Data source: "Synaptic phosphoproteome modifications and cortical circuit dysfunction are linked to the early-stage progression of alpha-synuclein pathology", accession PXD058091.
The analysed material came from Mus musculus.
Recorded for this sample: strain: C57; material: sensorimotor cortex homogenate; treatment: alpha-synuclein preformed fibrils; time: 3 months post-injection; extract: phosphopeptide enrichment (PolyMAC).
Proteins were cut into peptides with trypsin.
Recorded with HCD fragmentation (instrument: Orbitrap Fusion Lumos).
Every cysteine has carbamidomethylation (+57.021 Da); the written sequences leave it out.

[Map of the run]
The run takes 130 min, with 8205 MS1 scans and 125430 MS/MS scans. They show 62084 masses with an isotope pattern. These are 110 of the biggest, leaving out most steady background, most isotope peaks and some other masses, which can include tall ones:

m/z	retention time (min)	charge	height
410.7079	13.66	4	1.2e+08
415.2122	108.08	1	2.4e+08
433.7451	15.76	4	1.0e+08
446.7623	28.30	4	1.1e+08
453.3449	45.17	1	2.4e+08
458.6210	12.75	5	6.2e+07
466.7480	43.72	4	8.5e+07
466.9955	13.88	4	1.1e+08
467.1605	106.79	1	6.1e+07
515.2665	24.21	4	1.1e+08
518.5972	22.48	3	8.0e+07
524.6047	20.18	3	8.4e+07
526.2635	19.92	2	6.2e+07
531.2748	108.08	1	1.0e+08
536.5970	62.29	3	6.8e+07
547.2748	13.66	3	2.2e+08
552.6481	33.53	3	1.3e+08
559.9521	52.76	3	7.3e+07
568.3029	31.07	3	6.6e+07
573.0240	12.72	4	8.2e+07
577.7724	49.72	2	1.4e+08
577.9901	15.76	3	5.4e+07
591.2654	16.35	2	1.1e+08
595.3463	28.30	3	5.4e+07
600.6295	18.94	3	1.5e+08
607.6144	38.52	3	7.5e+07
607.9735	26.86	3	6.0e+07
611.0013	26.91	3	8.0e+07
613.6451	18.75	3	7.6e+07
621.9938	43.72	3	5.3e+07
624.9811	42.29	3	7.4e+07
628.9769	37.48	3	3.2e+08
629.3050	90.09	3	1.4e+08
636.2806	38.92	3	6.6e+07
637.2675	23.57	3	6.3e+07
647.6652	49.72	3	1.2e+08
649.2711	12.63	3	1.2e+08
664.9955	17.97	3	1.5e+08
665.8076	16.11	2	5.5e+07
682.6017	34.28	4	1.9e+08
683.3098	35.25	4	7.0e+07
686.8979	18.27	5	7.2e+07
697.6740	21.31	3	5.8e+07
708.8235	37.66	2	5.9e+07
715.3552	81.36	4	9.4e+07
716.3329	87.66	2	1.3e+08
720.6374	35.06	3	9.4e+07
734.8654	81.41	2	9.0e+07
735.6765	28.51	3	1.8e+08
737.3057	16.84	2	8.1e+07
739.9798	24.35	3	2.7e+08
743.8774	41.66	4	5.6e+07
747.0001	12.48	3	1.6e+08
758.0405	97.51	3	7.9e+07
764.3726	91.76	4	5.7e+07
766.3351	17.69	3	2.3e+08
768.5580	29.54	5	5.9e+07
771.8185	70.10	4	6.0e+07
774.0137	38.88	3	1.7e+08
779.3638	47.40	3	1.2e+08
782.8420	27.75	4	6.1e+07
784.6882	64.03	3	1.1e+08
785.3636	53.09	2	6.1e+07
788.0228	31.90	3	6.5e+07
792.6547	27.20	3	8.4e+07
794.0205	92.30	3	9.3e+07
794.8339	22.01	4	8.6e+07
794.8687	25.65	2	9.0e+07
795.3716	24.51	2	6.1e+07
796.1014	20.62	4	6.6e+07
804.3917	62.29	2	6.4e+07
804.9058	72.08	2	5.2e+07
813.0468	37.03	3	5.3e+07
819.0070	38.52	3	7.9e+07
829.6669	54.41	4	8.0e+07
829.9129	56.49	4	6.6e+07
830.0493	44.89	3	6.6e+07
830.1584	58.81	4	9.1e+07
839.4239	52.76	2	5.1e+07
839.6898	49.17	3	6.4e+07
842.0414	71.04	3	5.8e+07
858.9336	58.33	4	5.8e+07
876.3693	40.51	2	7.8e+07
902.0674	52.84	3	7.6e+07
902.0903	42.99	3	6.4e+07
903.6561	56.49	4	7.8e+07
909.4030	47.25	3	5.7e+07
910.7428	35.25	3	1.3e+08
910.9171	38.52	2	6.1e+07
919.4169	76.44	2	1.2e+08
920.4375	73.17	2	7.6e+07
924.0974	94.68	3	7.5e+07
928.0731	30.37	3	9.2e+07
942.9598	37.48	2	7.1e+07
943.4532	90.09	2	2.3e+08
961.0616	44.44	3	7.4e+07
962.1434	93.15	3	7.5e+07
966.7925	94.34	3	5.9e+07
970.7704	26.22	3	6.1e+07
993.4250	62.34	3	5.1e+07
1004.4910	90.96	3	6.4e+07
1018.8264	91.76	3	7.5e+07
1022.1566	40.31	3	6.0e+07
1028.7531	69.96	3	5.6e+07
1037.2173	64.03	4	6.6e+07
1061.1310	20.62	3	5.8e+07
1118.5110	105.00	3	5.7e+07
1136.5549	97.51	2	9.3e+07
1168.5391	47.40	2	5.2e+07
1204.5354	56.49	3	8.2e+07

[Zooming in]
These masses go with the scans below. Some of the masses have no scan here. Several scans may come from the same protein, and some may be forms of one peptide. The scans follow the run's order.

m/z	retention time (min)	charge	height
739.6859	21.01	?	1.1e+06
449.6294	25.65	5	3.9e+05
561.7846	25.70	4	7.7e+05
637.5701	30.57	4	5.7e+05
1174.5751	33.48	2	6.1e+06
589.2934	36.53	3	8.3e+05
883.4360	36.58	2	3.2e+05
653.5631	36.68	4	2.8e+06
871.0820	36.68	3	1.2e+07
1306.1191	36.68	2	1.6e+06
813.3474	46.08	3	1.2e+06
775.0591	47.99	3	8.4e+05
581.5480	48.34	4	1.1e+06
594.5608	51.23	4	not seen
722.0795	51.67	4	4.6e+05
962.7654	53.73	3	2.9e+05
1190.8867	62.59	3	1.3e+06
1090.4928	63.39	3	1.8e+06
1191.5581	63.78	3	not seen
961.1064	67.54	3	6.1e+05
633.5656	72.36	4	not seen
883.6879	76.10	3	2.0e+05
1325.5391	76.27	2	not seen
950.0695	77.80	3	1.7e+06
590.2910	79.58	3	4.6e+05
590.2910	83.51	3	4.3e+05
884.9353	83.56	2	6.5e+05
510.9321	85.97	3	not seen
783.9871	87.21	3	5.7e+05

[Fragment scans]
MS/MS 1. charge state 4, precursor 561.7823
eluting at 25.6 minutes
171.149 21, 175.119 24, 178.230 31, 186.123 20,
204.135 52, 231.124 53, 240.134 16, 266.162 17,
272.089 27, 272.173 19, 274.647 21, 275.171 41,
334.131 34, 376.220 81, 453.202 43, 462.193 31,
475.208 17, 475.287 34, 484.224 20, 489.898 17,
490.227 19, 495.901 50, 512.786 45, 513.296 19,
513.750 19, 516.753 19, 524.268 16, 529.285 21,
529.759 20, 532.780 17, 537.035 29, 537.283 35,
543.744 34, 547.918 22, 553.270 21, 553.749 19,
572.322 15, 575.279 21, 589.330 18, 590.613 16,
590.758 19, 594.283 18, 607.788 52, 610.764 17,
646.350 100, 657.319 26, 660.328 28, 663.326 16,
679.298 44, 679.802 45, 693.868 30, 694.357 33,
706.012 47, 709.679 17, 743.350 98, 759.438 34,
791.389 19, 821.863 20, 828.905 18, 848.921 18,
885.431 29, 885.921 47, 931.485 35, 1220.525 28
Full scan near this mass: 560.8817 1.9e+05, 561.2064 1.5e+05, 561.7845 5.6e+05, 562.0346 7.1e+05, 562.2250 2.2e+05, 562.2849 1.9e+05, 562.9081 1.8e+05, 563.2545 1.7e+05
Candidates, best first:
1) KHGGPADEERHVGDLGNVTAGK - 0.99
Annotation: 186.123 y2-H2O, 204.135 y2, 266.162 b2, 274.647 b6²⁺, 275.171 y3, 376.220 y4, 475.287 y5, 495.901 b14³⁺, 529.759 y21⁴⁺, 589.330 y6, 590.613 b17³⁺, 607.788 b11²⁺, 646.350 y7, 657.319 b12²⁺, 660.328 y20³⁺, 663.326 b7, 706.012 y21³⁺, 743.350 b14²⁺, 759.438 y8, 791.389 y15²⁺, 848.921 y16²⁺, 885.431 b17²⁺, 931.485 y10

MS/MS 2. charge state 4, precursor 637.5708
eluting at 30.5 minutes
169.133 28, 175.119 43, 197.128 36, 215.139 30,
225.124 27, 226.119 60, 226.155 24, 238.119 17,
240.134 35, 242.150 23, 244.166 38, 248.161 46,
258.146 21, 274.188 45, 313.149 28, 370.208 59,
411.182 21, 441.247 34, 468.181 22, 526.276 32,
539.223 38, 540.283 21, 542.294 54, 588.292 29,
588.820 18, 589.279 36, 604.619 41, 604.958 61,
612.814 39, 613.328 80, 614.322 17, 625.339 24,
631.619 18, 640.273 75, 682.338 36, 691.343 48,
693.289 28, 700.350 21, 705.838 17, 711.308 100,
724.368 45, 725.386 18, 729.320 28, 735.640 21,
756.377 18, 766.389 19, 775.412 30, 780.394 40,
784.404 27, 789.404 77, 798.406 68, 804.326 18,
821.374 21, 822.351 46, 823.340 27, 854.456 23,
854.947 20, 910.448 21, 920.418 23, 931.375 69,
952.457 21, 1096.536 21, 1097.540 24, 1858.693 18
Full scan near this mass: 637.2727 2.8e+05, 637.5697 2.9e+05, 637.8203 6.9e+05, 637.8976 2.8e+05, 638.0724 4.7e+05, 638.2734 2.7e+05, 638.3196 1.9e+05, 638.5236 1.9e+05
Candidates, best first:
1) ELEKPM[+15.9949]QSKPQSPVIQATAGS[+79.9663]PK - 0.90
Annotation: 169.133 int(PV-CO), 197.128 int(PV), 215.139 a2, 225.124 b2-H2O, 226.119 int(PQ), 226.155 y2-H2O, 240.134 int(EK-H2O), 242.150 int(IQ), 244.166 y2, 258.146 int(EK), 313.149 int(PQS), 370.208 y4-H3PO4, 411.182 y8-H2O²⁺, 441.247 y5-H3PO4, 468.181 y4, 539.223 y5, 542.294 y6-H3PO4, 613.328 y7-H3PO4, 640.273 y6, 682.338 y13²⁺, 691.343 b12-H2O²⁺, 693.289 y7-H2O, 700.350 b12²⁺, 711.308 y7, 789.404 b14-H2O²⁺, 798.406 b14²⁺, 822.351 y8-NH3, 854.947 b15²⁺, 952.457 y9

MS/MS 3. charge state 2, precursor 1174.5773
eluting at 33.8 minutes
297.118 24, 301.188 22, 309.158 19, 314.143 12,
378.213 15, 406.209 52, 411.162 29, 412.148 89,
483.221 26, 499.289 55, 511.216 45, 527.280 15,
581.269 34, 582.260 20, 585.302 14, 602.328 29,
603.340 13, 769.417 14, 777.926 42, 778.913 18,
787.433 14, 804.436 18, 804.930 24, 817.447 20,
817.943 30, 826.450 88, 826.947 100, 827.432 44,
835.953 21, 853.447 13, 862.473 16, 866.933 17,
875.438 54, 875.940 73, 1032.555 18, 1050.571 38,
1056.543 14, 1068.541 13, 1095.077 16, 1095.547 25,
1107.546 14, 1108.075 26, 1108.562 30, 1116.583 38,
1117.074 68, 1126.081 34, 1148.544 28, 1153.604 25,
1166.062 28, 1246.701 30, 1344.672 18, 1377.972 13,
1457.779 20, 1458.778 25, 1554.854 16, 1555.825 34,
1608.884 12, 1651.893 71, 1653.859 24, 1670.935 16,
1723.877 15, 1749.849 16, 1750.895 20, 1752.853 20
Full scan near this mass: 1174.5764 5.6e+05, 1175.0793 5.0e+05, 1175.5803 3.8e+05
Candidates, best first:
1) QGQDVAPPPNPVPQRTS[+79.9663]PTGPK - 0.75
2) QGQDVAPPPNPVPQRT[+79.9663]SPTGPK - 0.10
Annotation, taking the likeliest candidate: 297.118 b3-NH3, 301.188 y3, 309.158 int(PPN), 314.143 b3, 406.209 int(PPPN), 411.162 b4-H2O, 412.148 b4-NH3, 499.289 y5, 511.216 b5-NH3, 581.269 b6-H2O, 582.260 b6-NH3, 602.328 int(PPPNPV), 777.926 y15-H3PO4²⁺, 826.450 y16-H3PO4²⁺, 826.947 y16-H3PO4²⁺ iso1, 866.933 y16-NH3²⁺, 875.438 y16²⁺, 875.940 y16²⁺ iso1, 1050.571 y10-H3PO4, 1148.544 y10, 1166.062 precursor-NH3²⁺, 1246.701 y12-H3PO4, 1344.672 y12, 1457.779 y14-H3PO4, 1458.778 y14-H3PO4 iso1, 1554.854 y15-H3PO4, 1651.893 y16-H3PO4, 1749.849 y16

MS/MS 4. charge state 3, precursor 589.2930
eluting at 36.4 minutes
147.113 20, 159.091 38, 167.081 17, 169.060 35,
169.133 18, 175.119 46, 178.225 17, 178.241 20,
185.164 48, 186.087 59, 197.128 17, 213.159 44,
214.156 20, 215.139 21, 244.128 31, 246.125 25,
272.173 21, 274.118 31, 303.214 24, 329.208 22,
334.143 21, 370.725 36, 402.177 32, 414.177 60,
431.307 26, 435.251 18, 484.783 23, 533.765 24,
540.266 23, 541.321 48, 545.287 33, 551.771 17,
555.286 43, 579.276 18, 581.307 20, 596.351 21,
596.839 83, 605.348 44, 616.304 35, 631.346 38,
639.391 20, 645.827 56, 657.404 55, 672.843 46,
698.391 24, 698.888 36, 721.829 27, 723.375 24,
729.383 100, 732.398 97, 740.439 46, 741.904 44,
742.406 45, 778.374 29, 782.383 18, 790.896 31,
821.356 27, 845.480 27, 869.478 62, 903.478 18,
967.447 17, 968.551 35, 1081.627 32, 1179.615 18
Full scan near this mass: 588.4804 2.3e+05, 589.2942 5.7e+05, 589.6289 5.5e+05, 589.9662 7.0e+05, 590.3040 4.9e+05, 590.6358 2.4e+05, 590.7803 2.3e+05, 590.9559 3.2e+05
Candidates, best first:
1) ANSWQLVET[+79.9663]PEKRK - 0.99
Annotation: 147.113 y1, 159.091 Imm-W, 169.060 b2-NH3, 185.164 int(LV-CO), 186.087 b2, 213.159 int(LV), 246.125 int(SW-CO), 274.118 int(SW), 303.214 y2, 329.208 y5²⁺, 370.725 y6-H3PO4²⁺, 402.177 int(SWQ), 431.307 y3, 435.251 y7-H3PO4²⁺, 484.783 y8-H3PO4²⁺, 533.765 y8²⁺, 541.321 y9-H3PO4²⁺, 581.307 y9-H2O²⁺, 605.348 y10-H3PO4²⁺, 639.391 y5-H2O, 645.827 y10-NH3²⁺, 657.404 y5, 698.391 y11-H3PO4²⁺, 698.888 y11-H3PO4²⁺ iso1, 740.439 y6-H3PO4, 741.904 y12-H3PO4²⁺, 742.406 y12-H3PO4²⁺ iso1, 782.383 b7-NH3, 790.896 y12²⁺, 869.478 y7-H3PO4, 967.447 y7, 968.551 y8-H3PO4, 1081.627 y9-H3PO4, 1179.615 y9

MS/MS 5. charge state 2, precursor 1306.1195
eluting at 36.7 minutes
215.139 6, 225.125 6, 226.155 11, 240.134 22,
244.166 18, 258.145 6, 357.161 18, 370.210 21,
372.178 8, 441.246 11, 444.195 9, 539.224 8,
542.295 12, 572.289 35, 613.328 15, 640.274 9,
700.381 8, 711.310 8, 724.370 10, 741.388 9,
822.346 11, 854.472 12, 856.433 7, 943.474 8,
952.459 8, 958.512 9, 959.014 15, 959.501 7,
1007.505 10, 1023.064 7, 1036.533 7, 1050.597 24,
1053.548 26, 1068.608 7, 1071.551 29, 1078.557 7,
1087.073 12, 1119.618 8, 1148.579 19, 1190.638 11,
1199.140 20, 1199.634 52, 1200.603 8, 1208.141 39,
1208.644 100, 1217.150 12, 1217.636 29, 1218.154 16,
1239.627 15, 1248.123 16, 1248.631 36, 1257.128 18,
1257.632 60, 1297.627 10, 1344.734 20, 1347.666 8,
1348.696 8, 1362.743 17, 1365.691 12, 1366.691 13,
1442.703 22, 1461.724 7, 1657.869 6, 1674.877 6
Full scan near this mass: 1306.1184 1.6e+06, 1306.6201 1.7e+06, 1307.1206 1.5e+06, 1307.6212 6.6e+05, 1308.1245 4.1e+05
Relative to scan 2, the neutral mass is about 63.97 Da heavier. The peaks in common include that scan's y2, y5, y6, y7 and y9.
Candidates, best first:
1) ELEKPMQSKPQS[+79.9663]PVIQATAGS[+79.9663]PK - 0.90
2) ELEKPMQS[+79.9663]KPQSPVIQATAGS[+79.9663]PK - 0.05
Annotation, taking the likeliest candidate: 215.139 a2, 225.125 b2-H2O, 226.155 y2-H2O, 244.166 y2, 357.161 int(PMQ), 370.210 y4-H3PO4, 372.178 b3, 441.246 y5-H3PO4, 444.195 int(PMQS), 539.224 y5, 542.295 y6-H3PO4, 572.289 int(PMQSK), 613.328 y7-H3PO4, 640.274 y6, 711.310 y7, 741.388 y8-H3PO4, 822.346 y8-NH3, 854.472 y9-H3PO4, 856.433 b7, 943.474 b8, 952.459 y9, 1007.505 y19-H3PO4²⁺, 1050.597 y11-H3PO4, 1053.548 b9-H2O, 1071.551 b9, 1148.579 y11, 1257.128 precursor-H3PO4²⁺, 1297.627 precursor-NH3²⁺, 1365.691 b12-H3PO4, 1366.691 b12-H3PO4 iso1, 1442.703 y14-H3PO4, 1674.877 b15-H3PO4

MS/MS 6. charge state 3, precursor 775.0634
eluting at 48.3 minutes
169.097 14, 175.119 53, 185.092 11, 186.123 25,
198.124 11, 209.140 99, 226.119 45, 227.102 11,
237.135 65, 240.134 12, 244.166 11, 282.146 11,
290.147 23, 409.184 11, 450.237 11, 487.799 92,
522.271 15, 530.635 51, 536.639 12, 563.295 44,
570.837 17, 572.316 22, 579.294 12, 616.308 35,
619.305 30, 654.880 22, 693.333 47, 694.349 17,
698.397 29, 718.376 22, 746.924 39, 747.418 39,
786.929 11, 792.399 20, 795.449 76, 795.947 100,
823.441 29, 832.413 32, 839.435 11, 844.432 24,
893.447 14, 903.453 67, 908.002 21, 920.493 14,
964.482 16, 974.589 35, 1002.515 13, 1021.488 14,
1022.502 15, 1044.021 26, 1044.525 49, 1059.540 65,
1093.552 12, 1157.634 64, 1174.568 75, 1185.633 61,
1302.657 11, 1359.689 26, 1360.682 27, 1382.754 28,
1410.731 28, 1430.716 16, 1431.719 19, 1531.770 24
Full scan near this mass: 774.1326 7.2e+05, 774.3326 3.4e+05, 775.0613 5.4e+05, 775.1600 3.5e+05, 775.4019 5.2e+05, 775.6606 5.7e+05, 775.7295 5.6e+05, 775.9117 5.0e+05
Candidates, best first:
1) HVGDLGNVTAGKDGVANVSIEDR - 0.99
Annotation: 175.119 y1, 186.123 int(GK), 209.140 a2, 237.135 b2, 290.147 y2, 409.184 b4, 522.271 b5, 579.294 b6, 619.305 y5, 693.333 b7, 718.376 y6, 792.399 b8, 832.413 y7, 844.432 b18-NH3²⁺, 893.447 b9, 903.453 y8, 964.482 b10, 1002.515 y9, 1044.021 y21²⁺, 1044.525 y21²⁺ iso1, 1059.540 y10, 1093.552 y22²⁺, 1174.568 y11, 1302.657 y12, 1359.689 y13, 1360.682 y13 iso1, 1430.716 y14, 1431.719 y14 iso1, 1531.770 y15

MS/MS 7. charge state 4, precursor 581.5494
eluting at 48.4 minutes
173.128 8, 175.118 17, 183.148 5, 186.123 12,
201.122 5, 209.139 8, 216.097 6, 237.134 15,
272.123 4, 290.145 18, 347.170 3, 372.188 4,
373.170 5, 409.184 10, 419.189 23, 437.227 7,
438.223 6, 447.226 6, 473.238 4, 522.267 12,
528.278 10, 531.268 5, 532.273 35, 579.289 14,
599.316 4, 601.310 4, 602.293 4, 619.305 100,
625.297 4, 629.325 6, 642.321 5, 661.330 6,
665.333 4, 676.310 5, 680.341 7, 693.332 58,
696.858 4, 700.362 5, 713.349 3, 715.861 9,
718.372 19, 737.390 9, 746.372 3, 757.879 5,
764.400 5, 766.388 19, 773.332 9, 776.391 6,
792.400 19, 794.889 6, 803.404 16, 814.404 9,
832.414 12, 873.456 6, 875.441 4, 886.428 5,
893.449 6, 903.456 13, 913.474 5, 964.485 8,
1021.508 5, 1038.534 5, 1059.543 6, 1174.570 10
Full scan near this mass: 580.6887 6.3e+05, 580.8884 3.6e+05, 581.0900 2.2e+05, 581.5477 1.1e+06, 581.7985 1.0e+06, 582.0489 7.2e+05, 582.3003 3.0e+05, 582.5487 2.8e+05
The same neutral mass as scan 6, in a different charge state and at about the same time. The peaks in common include scan 6's y1, y2, y5, y6, y7, y8, y10 and y11.
Candidates, best first:
1) HVGDLGNVTAGKDGVANVSIEDR - 0.99
Annotation: 173.128 int(VT-CO), 175.118 y1, 186.123 int(GK), 201.122 int(VT), 209.139 a2, 237.134 b2, 272.123 int(VGD), 290.145 y2, 347.170 b7²⁺, 372.188 int(GNVT), 409.184 b4, 419.189 y3, 438.223 b9-H2O²⁺, 447.226 b9²⁺, 522.267 b5, 532.273 y4, 579.289 b6, 601.310 y18³⁺, 619.305 y5, 661.330 b14²⁺, 665.333 a7, 676.310 b7-NH3, 680.341 y13²⁺, 693.332 b7, 700.362 y6-H2O, 715.861 y14²⁺, 718.372 y6, 757.879 y15-NH3²⁺, 764.400 a8, 766.388 y15²⁺, 792.400 b8, 794.889 b17-NH3²⁺, 803.404 b17²⁺, 814.404 y7-H2O, 832.414 y7, 875.441 b9-H2O, 886.428 y8-NH3, 893.449 b9, 903.456 y8, 964.485 b10, 1021.508 b11, 1059.543 y10, 1174.570 y11

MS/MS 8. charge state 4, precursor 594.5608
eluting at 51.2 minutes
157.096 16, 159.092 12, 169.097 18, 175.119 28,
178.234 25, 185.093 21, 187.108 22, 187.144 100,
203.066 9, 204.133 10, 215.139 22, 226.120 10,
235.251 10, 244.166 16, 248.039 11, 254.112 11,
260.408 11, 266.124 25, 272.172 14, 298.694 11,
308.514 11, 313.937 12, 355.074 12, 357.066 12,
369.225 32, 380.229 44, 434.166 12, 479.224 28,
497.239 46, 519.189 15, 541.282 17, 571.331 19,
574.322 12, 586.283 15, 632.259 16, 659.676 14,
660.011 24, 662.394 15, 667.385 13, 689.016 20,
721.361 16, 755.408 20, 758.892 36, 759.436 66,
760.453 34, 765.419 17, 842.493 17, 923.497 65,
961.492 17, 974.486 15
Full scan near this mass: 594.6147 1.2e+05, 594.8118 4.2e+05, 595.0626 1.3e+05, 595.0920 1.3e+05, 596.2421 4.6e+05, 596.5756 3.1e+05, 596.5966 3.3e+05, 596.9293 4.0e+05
Candidates, best first:
1) TLPSSSCLVAYKKT[+79.9663]PPPVPPR - 0.65
2) TLPSSSCLVAY[+79.9663]KKTPPPVPPR - 0.20
Annotation, taking the likeliest candidate: 175.119 y1, 187.144 a2, 215.139 b2, 272.172 y2, 369.225 y3, 380.229 y7²⁺, 519.189 int(PSSSC), 659.676 y17³⁺, 660.011 y17³⁺ iso1, 662.394 y6, 765.419 y13²⁺, 842.493 y8-H3PO4

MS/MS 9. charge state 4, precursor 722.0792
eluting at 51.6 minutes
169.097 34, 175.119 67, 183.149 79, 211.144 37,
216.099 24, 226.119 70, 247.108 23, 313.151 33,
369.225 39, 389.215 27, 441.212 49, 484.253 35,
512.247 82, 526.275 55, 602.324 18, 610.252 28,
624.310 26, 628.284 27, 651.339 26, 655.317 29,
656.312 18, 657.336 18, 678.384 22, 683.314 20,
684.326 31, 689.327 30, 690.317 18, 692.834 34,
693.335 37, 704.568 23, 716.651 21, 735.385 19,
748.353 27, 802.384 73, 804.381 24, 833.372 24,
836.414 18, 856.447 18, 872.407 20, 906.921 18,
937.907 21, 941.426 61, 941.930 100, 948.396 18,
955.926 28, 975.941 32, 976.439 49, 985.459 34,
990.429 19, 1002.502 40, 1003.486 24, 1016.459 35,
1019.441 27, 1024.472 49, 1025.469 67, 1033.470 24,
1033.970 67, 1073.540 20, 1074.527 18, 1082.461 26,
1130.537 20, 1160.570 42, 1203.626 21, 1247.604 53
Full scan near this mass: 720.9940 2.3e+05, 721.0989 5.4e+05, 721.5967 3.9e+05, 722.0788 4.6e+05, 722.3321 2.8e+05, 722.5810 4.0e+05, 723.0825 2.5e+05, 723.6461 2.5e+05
Candidates, best first:
1) APQSGAPLPSS[+79.9663]GNEQHSSASIFEHVDR - 0.90
2) APQSGAPLPS[+79.9663]SGNEQHSSASIFEHVDR - 0.10
Annotation, taking the likeliest candidate: 169.097 b2, 175.119 y1, 216.099 int(SGA), 226.119 int(GAP), 313.151 int(PQS), 389.215 y3, 441.212 b5, 484.253 a6, 512.247 b6, 526.275 y4, 624.310 y11²⁺, 655.317 y5, 684.326 y12-NH3²⁺, 692.834 y12²⁺, 693.335 y12²⁺ iso1, 748.353 y13-NH3²⁺, 802.384 y6, 906.921 y16²⁺, 941.426 y17-H3PO4²⁺, 941.930 y17-H3PO4²⁺ iso1, 990.429 y17²⁺, 1002.502 y8, 1073.540 y9, 1082.461 y19²⁺, 1160.570 y10, 1247.604 y11

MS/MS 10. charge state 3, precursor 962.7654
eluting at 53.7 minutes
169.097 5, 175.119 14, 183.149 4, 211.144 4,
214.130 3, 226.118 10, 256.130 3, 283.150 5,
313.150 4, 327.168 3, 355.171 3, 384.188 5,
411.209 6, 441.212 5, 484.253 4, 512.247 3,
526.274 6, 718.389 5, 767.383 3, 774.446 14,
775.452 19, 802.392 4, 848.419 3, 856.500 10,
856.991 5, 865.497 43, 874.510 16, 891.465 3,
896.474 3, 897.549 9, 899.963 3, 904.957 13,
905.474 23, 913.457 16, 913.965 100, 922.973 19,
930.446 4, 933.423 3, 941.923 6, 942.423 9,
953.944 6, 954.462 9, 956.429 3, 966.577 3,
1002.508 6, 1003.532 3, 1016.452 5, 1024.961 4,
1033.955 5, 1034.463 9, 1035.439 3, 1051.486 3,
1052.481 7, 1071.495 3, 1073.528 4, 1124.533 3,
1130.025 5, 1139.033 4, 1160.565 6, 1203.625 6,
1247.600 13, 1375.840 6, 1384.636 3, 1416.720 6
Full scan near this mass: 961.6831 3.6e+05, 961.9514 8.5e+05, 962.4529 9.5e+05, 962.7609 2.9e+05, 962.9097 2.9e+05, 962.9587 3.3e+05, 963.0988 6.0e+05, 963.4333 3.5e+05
Compared with scan 9, the neutral mass is about 0.99 Da heavier. Shared peaks include scan 9's b6, y1, y4, y6, y8, y9, y10 and y11.
Candidates, best first:
1) APQSGAPLPS[+79.9663]SGN[+0.9840]EQHSSASIFEHVDR - 0.65
2) APQSGAPLPS[+79.9663]SGNEQ[+0.9840]HSSASIFEHVDR - 0.25
Annotation, taking the likeliest candidate: 169.097 b2, 175.119 y1, 384.188 b4, 441.212 b5, 484.253 a6, 512.247 b6, 526.274 y4, 802.392 y6, 941.923 y17-H2O²⁺, 942.423 y17-NH3²⁺, 1002.508 y8, 1033.955 b21-H2O²⁺, 1034.463 b21-H2O²⁺ iso1, 1073.528 y9, 1139.033 y21-H3PO4²⁺, 1160.565 y10, 1247.600 y11, 1384.636 y12

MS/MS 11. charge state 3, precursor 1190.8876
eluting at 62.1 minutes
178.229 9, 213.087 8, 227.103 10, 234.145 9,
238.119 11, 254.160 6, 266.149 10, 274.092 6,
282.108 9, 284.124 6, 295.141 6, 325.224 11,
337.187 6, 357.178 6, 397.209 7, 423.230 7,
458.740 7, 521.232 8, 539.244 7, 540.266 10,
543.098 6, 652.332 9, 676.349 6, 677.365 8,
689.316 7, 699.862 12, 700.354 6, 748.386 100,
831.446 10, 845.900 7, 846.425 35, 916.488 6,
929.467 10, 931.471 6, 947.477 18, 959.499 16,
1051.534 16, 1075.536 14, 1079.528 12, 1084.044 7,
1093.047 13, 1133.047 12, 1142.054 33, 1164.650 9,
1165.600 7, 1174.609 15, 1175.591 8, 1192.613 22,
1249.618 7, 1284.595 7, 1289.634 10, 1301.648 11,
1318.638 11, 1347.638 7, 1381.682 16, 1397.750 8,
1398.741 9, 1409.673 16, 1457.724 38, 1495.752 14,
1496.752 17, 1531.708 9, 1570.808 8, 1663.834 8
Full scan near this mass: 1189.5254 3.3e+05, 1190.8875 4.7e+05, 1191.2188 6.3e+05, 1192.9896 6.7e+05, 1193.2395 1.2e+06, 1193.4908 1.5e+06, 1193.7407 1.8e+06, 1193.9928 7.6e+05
Candidates, best first:
1) RPPGVHNSAYIGCPS[+79.9663]DPDLPADVQTPSSTELGR - 0.90
Annotation: 254.160 b2, 284.124 int(PAD), 397.209 int(DLPA), 458.740 b9²⁺, 540.266 b10²⁺, 845.900 b16-H3PO4²⁺, 846.425 y8, 929.467 y9-H2O, 947.477 y9, 1075.536 y10, 1079.528 b10, 1174.609 y11, 1175.591 b11-NH3, 1192.613 b11, 1289.634 y12, 1381.682 a13, 1409.673 b13, 1457.724 y14, 1570.808 y15

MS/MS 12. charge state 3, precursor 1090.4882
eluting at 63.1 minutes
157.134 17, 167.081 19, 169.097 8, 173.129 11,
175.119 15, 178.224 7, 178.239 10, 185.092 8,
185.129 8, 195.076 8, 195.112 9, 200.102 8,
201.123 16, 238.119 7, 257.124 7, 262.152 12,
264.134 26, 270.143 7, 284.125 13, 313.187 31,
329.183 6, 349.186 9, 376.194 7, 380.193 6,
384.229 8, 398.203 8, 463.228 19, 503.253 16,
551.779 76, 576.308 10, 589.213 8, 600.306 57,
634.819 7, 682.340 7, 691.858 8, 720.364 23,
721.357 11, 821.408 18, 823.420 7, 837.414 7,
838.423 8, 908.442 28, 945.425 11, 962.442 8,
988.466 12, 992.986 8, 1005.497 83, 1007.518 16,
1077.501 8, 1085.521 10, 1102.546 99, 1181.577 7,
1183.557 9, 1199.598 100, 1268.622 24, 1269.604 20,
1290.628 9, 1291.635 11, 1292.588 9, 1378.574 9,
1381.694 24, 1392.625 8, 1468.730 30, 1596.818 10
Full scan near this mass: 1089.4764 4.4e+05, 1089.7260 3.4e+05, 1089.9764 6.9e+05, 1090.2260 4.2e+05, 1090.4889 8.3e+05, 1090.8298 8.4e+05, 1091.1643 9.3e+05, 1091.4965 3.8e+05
Candidates, best first:
1) AIQAGCSQEEDSVSLQSLS[+79.9663]PPPSTGSLSNSR - 0.90
Annotation: 157.134 a2, 167.081 int(PS-H2O), 173.129 int(SL-CO), 175.119 y1, 185.092 int(PS), 185.129 b2, 195.112 int(PP), 200.102 int(QA), 201.123 int(SL), 257.124 int(QAG), 262.152 y2, 313.187 b3, 329.183 int(SLQ), 376.194 y3, 384.229 b4, 463.228 y4, 503.253 y10²⁺, 551.779 y11²⁺, 576.308 y5, 600.306 y12²⁺, 634.819 y13-H3PO4²⁺, 720.364 y7, 821.408 y8, 908.442 y9, 988.466 y10-NH3, 1005.497 y10, 1085.521 y11-NH3, 1102.546 y11, 1181.577 y12-H2O, 1199.598 y12, 1268.622 y13-H3PO4, 1381.694 y14-H3PO4, 1468.730 y15-H3PO4, 1596.818 y16-H3PO4

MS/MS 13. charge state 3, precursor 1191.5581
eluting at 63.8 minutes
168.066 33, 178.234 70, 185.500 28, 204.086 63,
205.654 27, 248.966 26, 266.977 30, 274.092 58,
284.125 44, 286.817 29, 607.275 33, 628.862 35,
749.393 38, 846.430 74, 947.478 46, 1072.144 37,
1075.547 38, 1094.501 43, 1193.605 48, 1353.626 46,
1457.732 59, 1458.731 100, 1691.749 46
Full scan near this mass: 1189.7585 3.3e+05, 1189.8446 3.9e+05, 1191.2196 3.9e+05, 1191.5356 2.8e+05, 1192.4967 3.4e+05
Candidates, best first:
1) RPPGVHNS[+79.9663]AYIGCPSDPDLPADVQTPSSTELGR as its M+2 isotope - 0.25
2) RPPGVHNSAYIGCPS[+79.9663]DPDLPADVQTPSSTELGR as its M+2 isotope - 0.25
3) RPPGVHNSAY[+79.9663]IGCPSDPDLPADVQTPSSTELGR as its M+2 isotope - 0.05
Annotation, taking the likeliest candidate: 284.125 int(PAD), 749.393 y7, 846.430 y8, 947.478 y9, 1075.547 y10, 1457.732 y14, 1458.731 y14 iso1

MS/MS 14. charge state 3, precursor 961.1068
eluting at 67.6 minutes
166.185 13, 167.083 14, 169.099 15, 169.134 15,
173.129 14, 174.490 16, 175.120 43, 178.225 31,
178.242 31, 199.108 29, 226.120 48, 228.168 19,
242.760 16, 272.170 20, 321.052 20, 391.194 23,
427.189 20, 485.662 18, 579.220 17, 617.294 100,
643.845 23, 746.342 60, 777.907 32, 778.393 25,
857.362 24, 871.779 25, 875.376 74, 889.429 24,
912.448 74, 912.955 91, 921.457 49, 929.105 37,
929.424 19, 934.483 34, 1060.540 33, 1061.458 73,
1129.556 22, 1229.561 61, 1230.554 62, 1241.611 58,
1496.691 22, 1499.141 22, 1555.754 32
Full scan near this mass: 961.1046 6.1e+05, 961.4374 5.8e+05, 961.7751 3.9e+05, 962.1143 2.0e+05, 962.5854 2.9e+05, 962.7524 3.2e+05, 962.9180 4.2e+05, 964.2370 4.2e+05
Candidates, best first:
1) [+42.0106]-MEPQHVRPVLGAQS[+79.9663]PAWEEPESER - 0.90
Annotation: 175.120 y1, 391.194 y3, 617.294 y5, 643.845 b11²⁺, 746.342 y6, 777.907 b14-H3PO4²⁺, 857.362 y7-H2O, 875.376 y7, 1061.458 y8, 1229.561 y10, 1230.554 y10 iso1, 1241.611 y21²⁺

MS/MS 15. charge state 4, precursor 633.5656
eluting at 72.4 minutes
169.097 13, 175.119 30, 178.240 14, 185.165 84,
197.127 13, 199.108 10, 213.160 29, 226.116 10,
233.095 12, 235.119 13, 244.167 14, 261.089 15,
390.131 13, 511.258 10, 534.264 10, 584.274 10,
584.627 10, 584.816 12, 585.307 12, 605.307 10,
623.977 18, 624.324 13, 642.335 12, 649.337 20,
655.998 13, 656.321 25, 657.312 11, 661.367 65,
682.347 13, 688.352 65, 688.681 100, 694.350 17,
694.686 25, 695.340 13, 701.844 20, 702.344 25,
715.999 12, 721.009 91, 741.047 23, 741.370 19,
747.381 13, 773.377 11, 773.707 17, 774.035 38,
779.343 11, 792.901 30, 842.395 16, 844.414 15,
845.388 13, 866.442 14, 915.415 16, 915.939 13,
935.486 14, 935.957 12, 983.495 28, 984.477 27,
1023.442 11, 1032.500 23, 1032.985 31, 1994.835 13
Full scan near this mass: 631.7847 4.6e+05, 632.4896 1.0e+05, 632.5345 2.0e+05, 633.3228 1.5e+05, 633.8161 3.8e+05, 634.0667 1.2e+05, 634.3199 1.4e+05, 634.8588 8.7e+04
Candidates, best first:
1) VLSAPPHFHFGQTNRT[+79.9663]PEFLR - 0.80
2) VLSAPPHFHFGQT[+79.9663]NRTPEFLR - 0.15
Annotation, taking the likeliest candidate: 169.097 int(AP), 175.119 y1, 185.165 a2, 213.160 b2, 235.119 int(PH), 656.321 y15³⁺, 661.367 y5, 701.844 b13-NH3²⁺, 702.344 b13-NH3²⁺ iso1, 721.009 y17³⁺, 773.377 y12²⁺, 773.707 y19³⁺, 774.035 y19³⁺ iso1, 792.901 y13-H3PO4²⁺, 842.395 y6, 866.442 y14-H3PO4²⁺, 915.415 y14²⁺, 935.486 b17-H3PO4²⁺, 935.957 b16²⁺, 983.495 y16-H3PO4²⁺, 984.477 b17²⁺, 1032.500 y16²⁺

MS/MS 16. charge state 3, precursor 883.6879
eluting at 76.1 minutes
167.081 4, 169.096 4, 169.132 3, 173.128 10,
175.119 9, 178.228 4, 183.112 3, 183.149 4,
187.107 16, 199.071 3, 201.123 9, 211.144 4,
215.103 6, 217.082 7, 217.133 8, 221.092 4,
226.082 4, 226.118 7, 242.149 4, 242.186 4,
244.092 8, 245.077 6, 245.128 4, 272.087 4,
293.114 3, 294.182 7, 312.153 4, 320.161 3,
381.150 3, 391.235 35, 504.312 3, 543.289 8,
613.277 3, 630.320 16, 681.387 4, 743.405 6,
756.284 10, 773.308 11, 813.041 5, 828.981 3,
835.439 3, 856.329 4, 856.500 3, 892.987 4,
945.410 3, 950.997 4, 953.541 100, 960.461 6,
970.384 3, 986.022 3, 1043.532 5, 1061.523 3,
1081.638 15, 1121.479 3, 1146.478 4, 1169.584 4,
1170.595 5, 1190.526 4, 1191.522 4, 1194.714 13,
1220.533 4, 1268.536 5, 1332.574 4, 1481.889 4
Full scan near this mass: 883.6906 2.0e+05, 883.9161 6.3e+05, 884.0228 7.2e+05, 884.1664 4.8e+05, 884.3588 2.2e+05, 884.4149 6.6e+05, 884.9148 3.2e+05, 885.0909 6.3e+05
Candidates, best first:
1) YGVYEDENYEVES[+79.9663]DDEEIPFK - 0.70
2) YGVYEDENY[+79.9663]EVESDDEEIPFK - 0.20
Annotation, taking the likeliest candidate: 221.092 b2, 294.182 y2, 320.161 b3, 391.235 y3, 504.312 y4, 856.329 b7, 970.384 b8, 1190.526 y10-H3PO4, 1191.522 y10-H3PO4 iso1

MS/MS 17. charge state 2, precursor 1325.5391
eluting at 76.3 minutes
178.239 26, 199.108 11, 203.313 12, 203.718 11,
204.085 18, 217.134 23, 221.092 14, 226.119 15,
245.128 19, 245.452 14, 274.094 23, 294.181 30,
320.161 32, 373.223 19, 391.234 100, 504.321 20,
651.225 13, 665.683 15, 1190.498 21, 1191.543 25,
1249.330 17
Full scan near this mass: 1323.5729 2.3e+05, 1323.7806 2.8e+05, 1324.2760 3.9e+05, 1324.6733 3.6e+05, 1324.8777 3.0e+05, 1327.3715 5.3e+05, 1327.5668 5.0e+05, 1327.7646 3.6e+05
Candidates, best first:
1) YGVYEDENYEVES[+79.9663]DDEEIPFK as its M+1 isotope - 0.70
2) YGVYEDENY[+79.9663]EVESDDEEIPFK as its M+1 isotope - 0.15
3) YGVY[+79.9663]EDENYEVESDDEEIPFK as its M+1 isotope - 0.05
Annotation, taking the likeliest candidate: 217.134 int(PF-CO), 221.092 b2, 245.128 int(PF), 294.181 y2, 320.161 b3, 373.223 y3-H2O, 391.234 y3, 504.321 y4

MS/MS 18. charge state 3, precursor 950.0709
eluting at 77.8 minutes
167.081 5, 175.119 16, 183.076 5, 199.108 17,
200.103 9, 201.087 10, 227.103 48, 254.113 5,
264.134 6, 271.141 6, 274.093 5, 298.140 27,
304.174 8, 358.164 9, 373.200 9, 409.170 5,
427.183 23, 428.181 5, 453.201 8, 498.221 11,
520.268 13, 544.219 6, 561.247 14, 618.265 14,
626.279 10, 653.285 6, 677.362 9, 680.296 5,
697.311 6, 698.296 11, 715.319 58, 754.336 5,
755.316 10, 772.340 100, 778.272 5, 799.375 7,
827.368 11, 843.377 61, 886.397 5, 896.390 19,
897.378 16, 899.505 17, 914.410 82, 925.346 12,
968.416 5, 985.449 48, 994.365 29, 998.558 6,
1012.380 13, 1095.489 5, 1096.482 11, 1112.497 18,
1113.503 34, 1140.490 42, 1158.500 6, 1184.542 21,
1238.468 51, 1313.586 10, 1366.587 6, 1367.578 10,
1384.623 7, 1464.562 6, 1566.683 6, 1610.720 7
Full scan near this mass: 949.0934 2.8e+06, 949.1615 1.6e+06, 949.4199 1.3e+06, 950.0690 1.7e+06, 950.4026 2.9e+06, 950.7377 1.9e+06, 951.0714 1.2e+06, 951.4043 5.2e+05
Candidates, best first:
1) RFS[+79.9663]FCFSPEPEAEAQAAAGPGPCER - 0.99
Annotation: 175.119 y1, 183.076 int(EA-H2O), 199.108 int(PE-CO), 200.103 int(AQ), 201.087 int(EA), 227.103 int(PE), 271.141 int(AQA), 298.140 int(PEA), 304.174 b2, 358.164 y6²⁺, 373.200 b3-H3PO4, 427.183 int(EPEA), 498.221 int(PEAEA), 520.268 b4-H3PO4, 544.219 y4-NH3, 561.247 y4, 618.265 y5, 626.279 int(PEAEAQ), 680.296 b5-H3PO4, 697.311 y6-H2O, 698.296 y6-NH3, 715.319 y6, 754.336 y7-H2O, 755.316 y7-NH3, 772.340 y7, 778.272 b5, 827.368 b6-H3PO4, 843.377 y8, 897.378 y9-NH3, 914.410 y9, 925.346 b6, 968.416 y10-NH3, 985.449 y10, 994.365 b7-H2O, 1012.380 b7, 1095.489 y11-H2O, 1096.482 y11-NH3, 1113.503 y11, 1140.490 b9-H3PO4, 1184.542 y12, 1238.468 b9, 1313.586 y13, 1366.587 b11-H3PO4, 1384.623 y14, 1464.562 b11, 1610.720 y16

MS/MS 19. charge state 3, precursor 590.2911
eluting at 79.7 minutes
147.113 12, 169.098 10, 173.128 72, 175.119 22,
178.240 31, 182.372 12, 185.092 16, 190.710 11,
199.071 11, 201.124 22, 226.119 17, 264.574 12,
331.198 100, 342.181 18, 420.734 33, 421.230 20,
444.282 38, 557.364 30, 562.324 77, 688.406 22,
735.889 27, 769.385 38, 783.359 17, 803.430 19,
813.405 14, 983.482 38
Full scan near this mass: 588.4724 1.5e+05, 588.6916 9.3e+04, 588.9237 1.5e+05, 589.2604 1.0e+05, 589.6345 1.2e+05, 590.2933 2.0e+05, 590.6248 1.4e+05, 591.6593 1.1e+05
Candidates, best first:
1) SLDRLDS[+79.9663]VDMLLPSK - 0.95
Annotation: 147.113 y1, 173.128 a2, 185.092 int(PS), 201.124 b2, 331.198 y3, 444.282 y4, 557.364 y5, 688.406 y6, 735.889 y13-H3PO4²⁺, 769.385 b7-H3PO4, 803.430 y7, 983.482 b9-H3PO4

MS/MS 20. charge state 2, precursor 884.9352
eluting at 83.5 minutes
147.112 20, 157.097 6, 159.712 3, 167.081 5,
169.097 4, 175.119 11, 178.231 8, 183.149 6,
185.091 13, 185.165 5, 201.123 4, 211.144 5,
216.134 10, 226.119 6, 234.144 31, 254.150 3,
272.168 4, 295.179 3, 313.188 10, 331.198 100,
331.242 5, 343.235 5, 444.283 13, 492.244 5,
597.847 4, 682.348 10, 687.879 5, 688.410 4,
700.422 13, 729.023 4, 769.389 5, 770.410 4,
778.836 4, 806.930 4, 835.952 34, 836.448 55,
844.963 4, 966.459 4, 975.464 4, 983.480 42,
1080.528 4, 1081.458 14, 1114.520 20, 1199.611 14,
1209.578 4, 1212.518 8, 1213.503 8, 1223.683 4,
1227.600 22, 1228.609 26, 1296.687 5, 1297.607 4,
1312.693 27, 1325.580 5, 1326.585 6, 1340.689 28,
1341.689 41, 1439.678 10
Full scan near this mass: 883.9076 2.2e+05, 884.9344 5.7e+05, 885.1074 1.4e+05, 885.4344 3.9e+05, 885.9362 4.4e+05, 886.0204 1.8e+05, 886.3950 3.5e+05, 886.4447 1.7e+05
The same neutral mass as scan 19, at another charge, but 4 min later. Shared peaks include scan 19's b2, y1, y3, y4 and y6.
Candidates, best first:
1) SLDRLDS[+79.9663]VDMLLPSK - 0.90
2) S[+79.9663]LDRLDSVDMLLPSK - 0.10
Annotation, taking the likeliest candidate: 147.112 y1, 157.097 int(PS-CO), 167.081 int(PS-H2O), 183.149 int(LP-CO), 185.091 int(PS), 201.123 b2, 211.144 int(LP), 216.134 y2-H2O, 234.144 y2, 313.188 y3-H2O, 331.198 y3, 444.283 y4, 492.244 b9-H3PO4²⁺, 682.348 b6-H2O, 688.410 y6, 769.389 b7-H3PO4, 835.952 precursor-H3PO4²⁺, 836.448 precursor-H3PO4²⁺ iso1, 983.480 b9-H3PO4, 1081.458 b9, 1114.520 b10-H3PO4, 1227.600 b11-H3PO4, 1228.609 b11-H3PO4 iso1, 1297.607 y11, 1325.580 b11, 1326.585 b11 iso1, 1340.689 b12-H3PO4, 1341.689 b12-H3PO4 iso1

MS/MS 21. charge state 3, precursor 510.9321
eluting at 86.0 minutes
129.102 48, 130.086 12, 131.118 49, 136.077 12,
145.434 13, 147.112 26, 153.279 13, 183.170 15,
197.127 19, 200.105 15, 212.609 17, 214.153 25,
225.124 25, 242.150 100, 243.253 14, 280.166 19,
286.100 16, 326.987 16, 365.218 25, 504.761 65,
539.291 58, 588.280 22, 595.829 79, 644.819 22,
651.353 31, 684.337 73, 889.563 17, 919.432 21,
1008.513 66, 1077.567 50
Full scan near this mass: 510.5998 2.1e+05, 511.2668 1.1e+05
Candidates, best first:
1) LQIPS[+79.9663]VKGFDFAK as its M+1 isotope - 0.90
Annotation: 129.102 y1-H2O, 130.086 y1-NH3, 147.112 y1, 214.153 a2, 225.124 b2-NH3, 242.150 b2, 365.218 y3, 539.291 y10-H3PO4²⁺, 588.280 y10²⁺, 595.829 y11-H3PO4²⁺, 644.819 y11²⁺, 684.337 y6, 1077.567 y10-H3PO4

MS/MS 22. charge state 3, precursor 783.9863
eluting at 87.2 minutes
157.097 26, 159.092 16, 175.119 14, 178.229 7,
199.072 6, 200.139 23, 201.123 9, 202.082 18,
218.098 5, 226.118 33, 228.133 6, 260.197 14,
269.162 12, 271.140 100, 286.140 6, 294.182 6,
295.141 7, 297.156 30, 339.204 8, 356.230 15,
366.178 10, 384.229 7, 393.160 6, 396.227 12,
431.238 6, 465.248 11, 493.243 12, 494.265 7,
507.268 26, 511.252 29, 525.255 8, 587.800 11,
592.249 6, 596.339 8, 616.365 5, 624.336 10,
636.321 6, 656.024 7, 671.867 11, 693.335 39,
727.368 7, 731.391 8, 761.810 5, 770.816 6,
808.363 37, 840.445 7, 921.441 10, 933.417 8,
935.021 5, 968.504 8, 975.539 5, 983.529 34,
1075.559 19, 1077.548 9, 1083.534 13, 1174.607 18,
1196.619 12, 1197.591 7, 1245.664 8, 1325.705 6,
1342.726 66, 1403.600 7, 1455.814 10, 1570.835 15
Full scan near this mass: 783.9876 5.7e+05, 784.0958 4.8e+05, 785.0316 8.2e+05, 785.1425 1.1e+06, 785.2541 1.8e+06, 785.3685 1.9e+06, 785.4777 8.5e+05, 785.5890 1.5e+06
Candidates, best first:
1) SNISGWWS[+79.9663]SDDNLDGEGGAFR - 0.30
2) SNIS[+79.9663]GWWSSDDNLDGEGGAFR - 0.25
3) SNISGWWSS[+79.9663]DDNLDGEGGAFR - 0.25
4) S[+79.9663]NISGWWSSDDNLDGEGGAFR - 0.10
Annotation, taking the likeliest candidate: 159.092 Imm-W, 175.119 y1, 202.082 b2, 286.140 int(LDG), 297.156 b3-H2O, 507.268 y5, 636.321 y6, 693.335 y7, 808.363 y8, 921.441 y9

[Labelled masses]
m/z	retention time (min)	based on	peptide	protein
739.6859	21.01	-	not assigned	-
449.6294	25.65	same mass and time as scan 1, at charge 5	KHGGPADEERHVGDLGNVTAGK	Sod1
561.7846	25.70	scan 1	KHGGPADEERHVGDLGNVTAGK	Sod1
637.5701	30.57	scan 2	ELEKPM[+15.9949]QSKPQSPVIQATAGS[+79.9663]PK	Arfgef2
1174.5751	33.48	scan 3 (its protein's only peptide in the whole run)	QGQDVAPPPNPVPQRTS[+79.9663]PTGPK (site uncertain)	Mapre3 (rests on one peptide)
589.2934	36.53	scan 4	ANSWQLVET[+79.9663]PEKRK	Dlgap4
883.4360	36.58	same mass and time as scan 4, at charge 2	ANSWQLVET[+79.9663]PEKRK	Dlgap4
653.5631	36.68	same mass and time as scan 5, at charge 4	ELEKPMQSKPQS[+79.9663]PVIQATAGS[+79.9663]PK (site uncertain)	Arfgef2
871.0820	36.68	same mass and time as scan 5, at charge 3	ELEKPMQSKPQS[+79.9663]PVIQATAGS[+79.9663]PK (site uncertain)	Arfgef2
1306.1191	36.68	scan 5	ELEKPMQSKPQS[+79.9663]PVIQATAGS[+79.9663]PK (site uncertain)	Arfgef2
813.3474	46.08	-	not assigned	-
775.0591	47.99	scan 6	HVGDLGNVTAGKDGVANVSIEDR	Sod1
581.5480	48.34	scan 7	HVGDLGNVTAGKDGVANVSIEDR	Sod1
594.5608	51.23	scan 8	TLPSSSCLVAYKKT[+79.9663]PPPVPPR (uncertain)	Dlgap4, if the peptide is right
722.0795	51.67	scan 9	APQSGAPLPSS[+79.9663]GNEQHSSASIFEHVDR (site uncertain)	Kiaa1549
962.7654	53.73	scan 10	APQSGAPLPS[+79.9663]SGN[+0.9840]EQHSSASIFEHVDR (uncertain)	Kiaa1549
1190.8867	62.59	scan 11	RPPGVHNSAYIGCPS[+79.9663]DPDLPADVQTPSSTELGR	Kiaa1549
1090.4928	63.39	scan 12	AIQAGCSQEEDSVSLQSLS[+79.9663]PPPSTGSLSNSR	Dlgap4
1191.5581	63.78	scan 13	RPPGVHNS[+79.9663]AYIGCPSDPDLPADVQTPSSTELGR as its M+2 isotope (only a guess)	Kiaa1549, if the peptide is right
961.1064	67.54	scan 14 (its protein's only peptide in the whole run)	[+42.0106]-MEPQHVRPVLGAQS[+79.9663]PAWEEPESER	Dgkh (rests on one peptide)
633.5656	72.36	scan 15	VLSAPPHFHFGQTNRT[+79.9663]PEFLR (site uncertain)	Eef1g
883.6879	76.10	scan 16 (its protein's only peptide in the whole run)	YGVYEDENYEVES[+79.9663]DDEEIPFK (site uncertain)	Rnf113a2 (rests on one peptide)
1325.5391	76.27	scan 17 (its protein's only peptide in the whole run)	YGVYEDENYEVES[+79.9663]DDEEIPFK as its M+1 isotope (site uncertain)	Rnf113a2 (rests on one peptide)
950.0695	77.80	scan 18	RFS[+79.9663]FCFSPEPEAEAQAAAGPGPCER	Sqstm1
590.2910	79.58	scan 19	SLDRLDS[+79.9663]VDMLLPSK	Dlgap4
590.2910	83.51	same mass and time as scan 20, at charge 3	SLDRLDS[+79.9663]VDMLLPSK (site uncertain)	Dlgap4
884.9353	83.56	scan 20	SLDRLDS[+79.9663]VDMLLPSK (site uncertain)	Dlgap4
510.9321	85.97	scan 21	LQIPS[+79.9663]VKGFDFAK as its M+1 isotope	Kiaa1549
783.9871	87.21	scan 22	SNISGWWS[+79.9663]SDDNLDGEGGAFR (site uncertain)	Dlgap4

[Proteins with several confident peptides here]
- Scans 1, 6 and 7: 2 peptides of Superoxide dismutase [Cu-Zn] (Sod1, P08228). These scans cover residues 71-103 of its 154 residues.
- Scans 4, 12, 19, 20 and 22: 4 peptides of Disks large-associated protein 4 (Dlgap4, B1AZP2). These scans cover residues 199-219, 415-429, 516-546 and 907-920 of its 992 residues. Scan 8 may belong here too.
- Scans 9, 10, 11 and 21: 3 peptides of UPF0606 protein KIAA1549 (Kiaa1549, Q68FD9). These scans cover residues 1334-1346, 1434-1460 and 1619-1651 of its 1940 residues. Scan 13 may belong here too.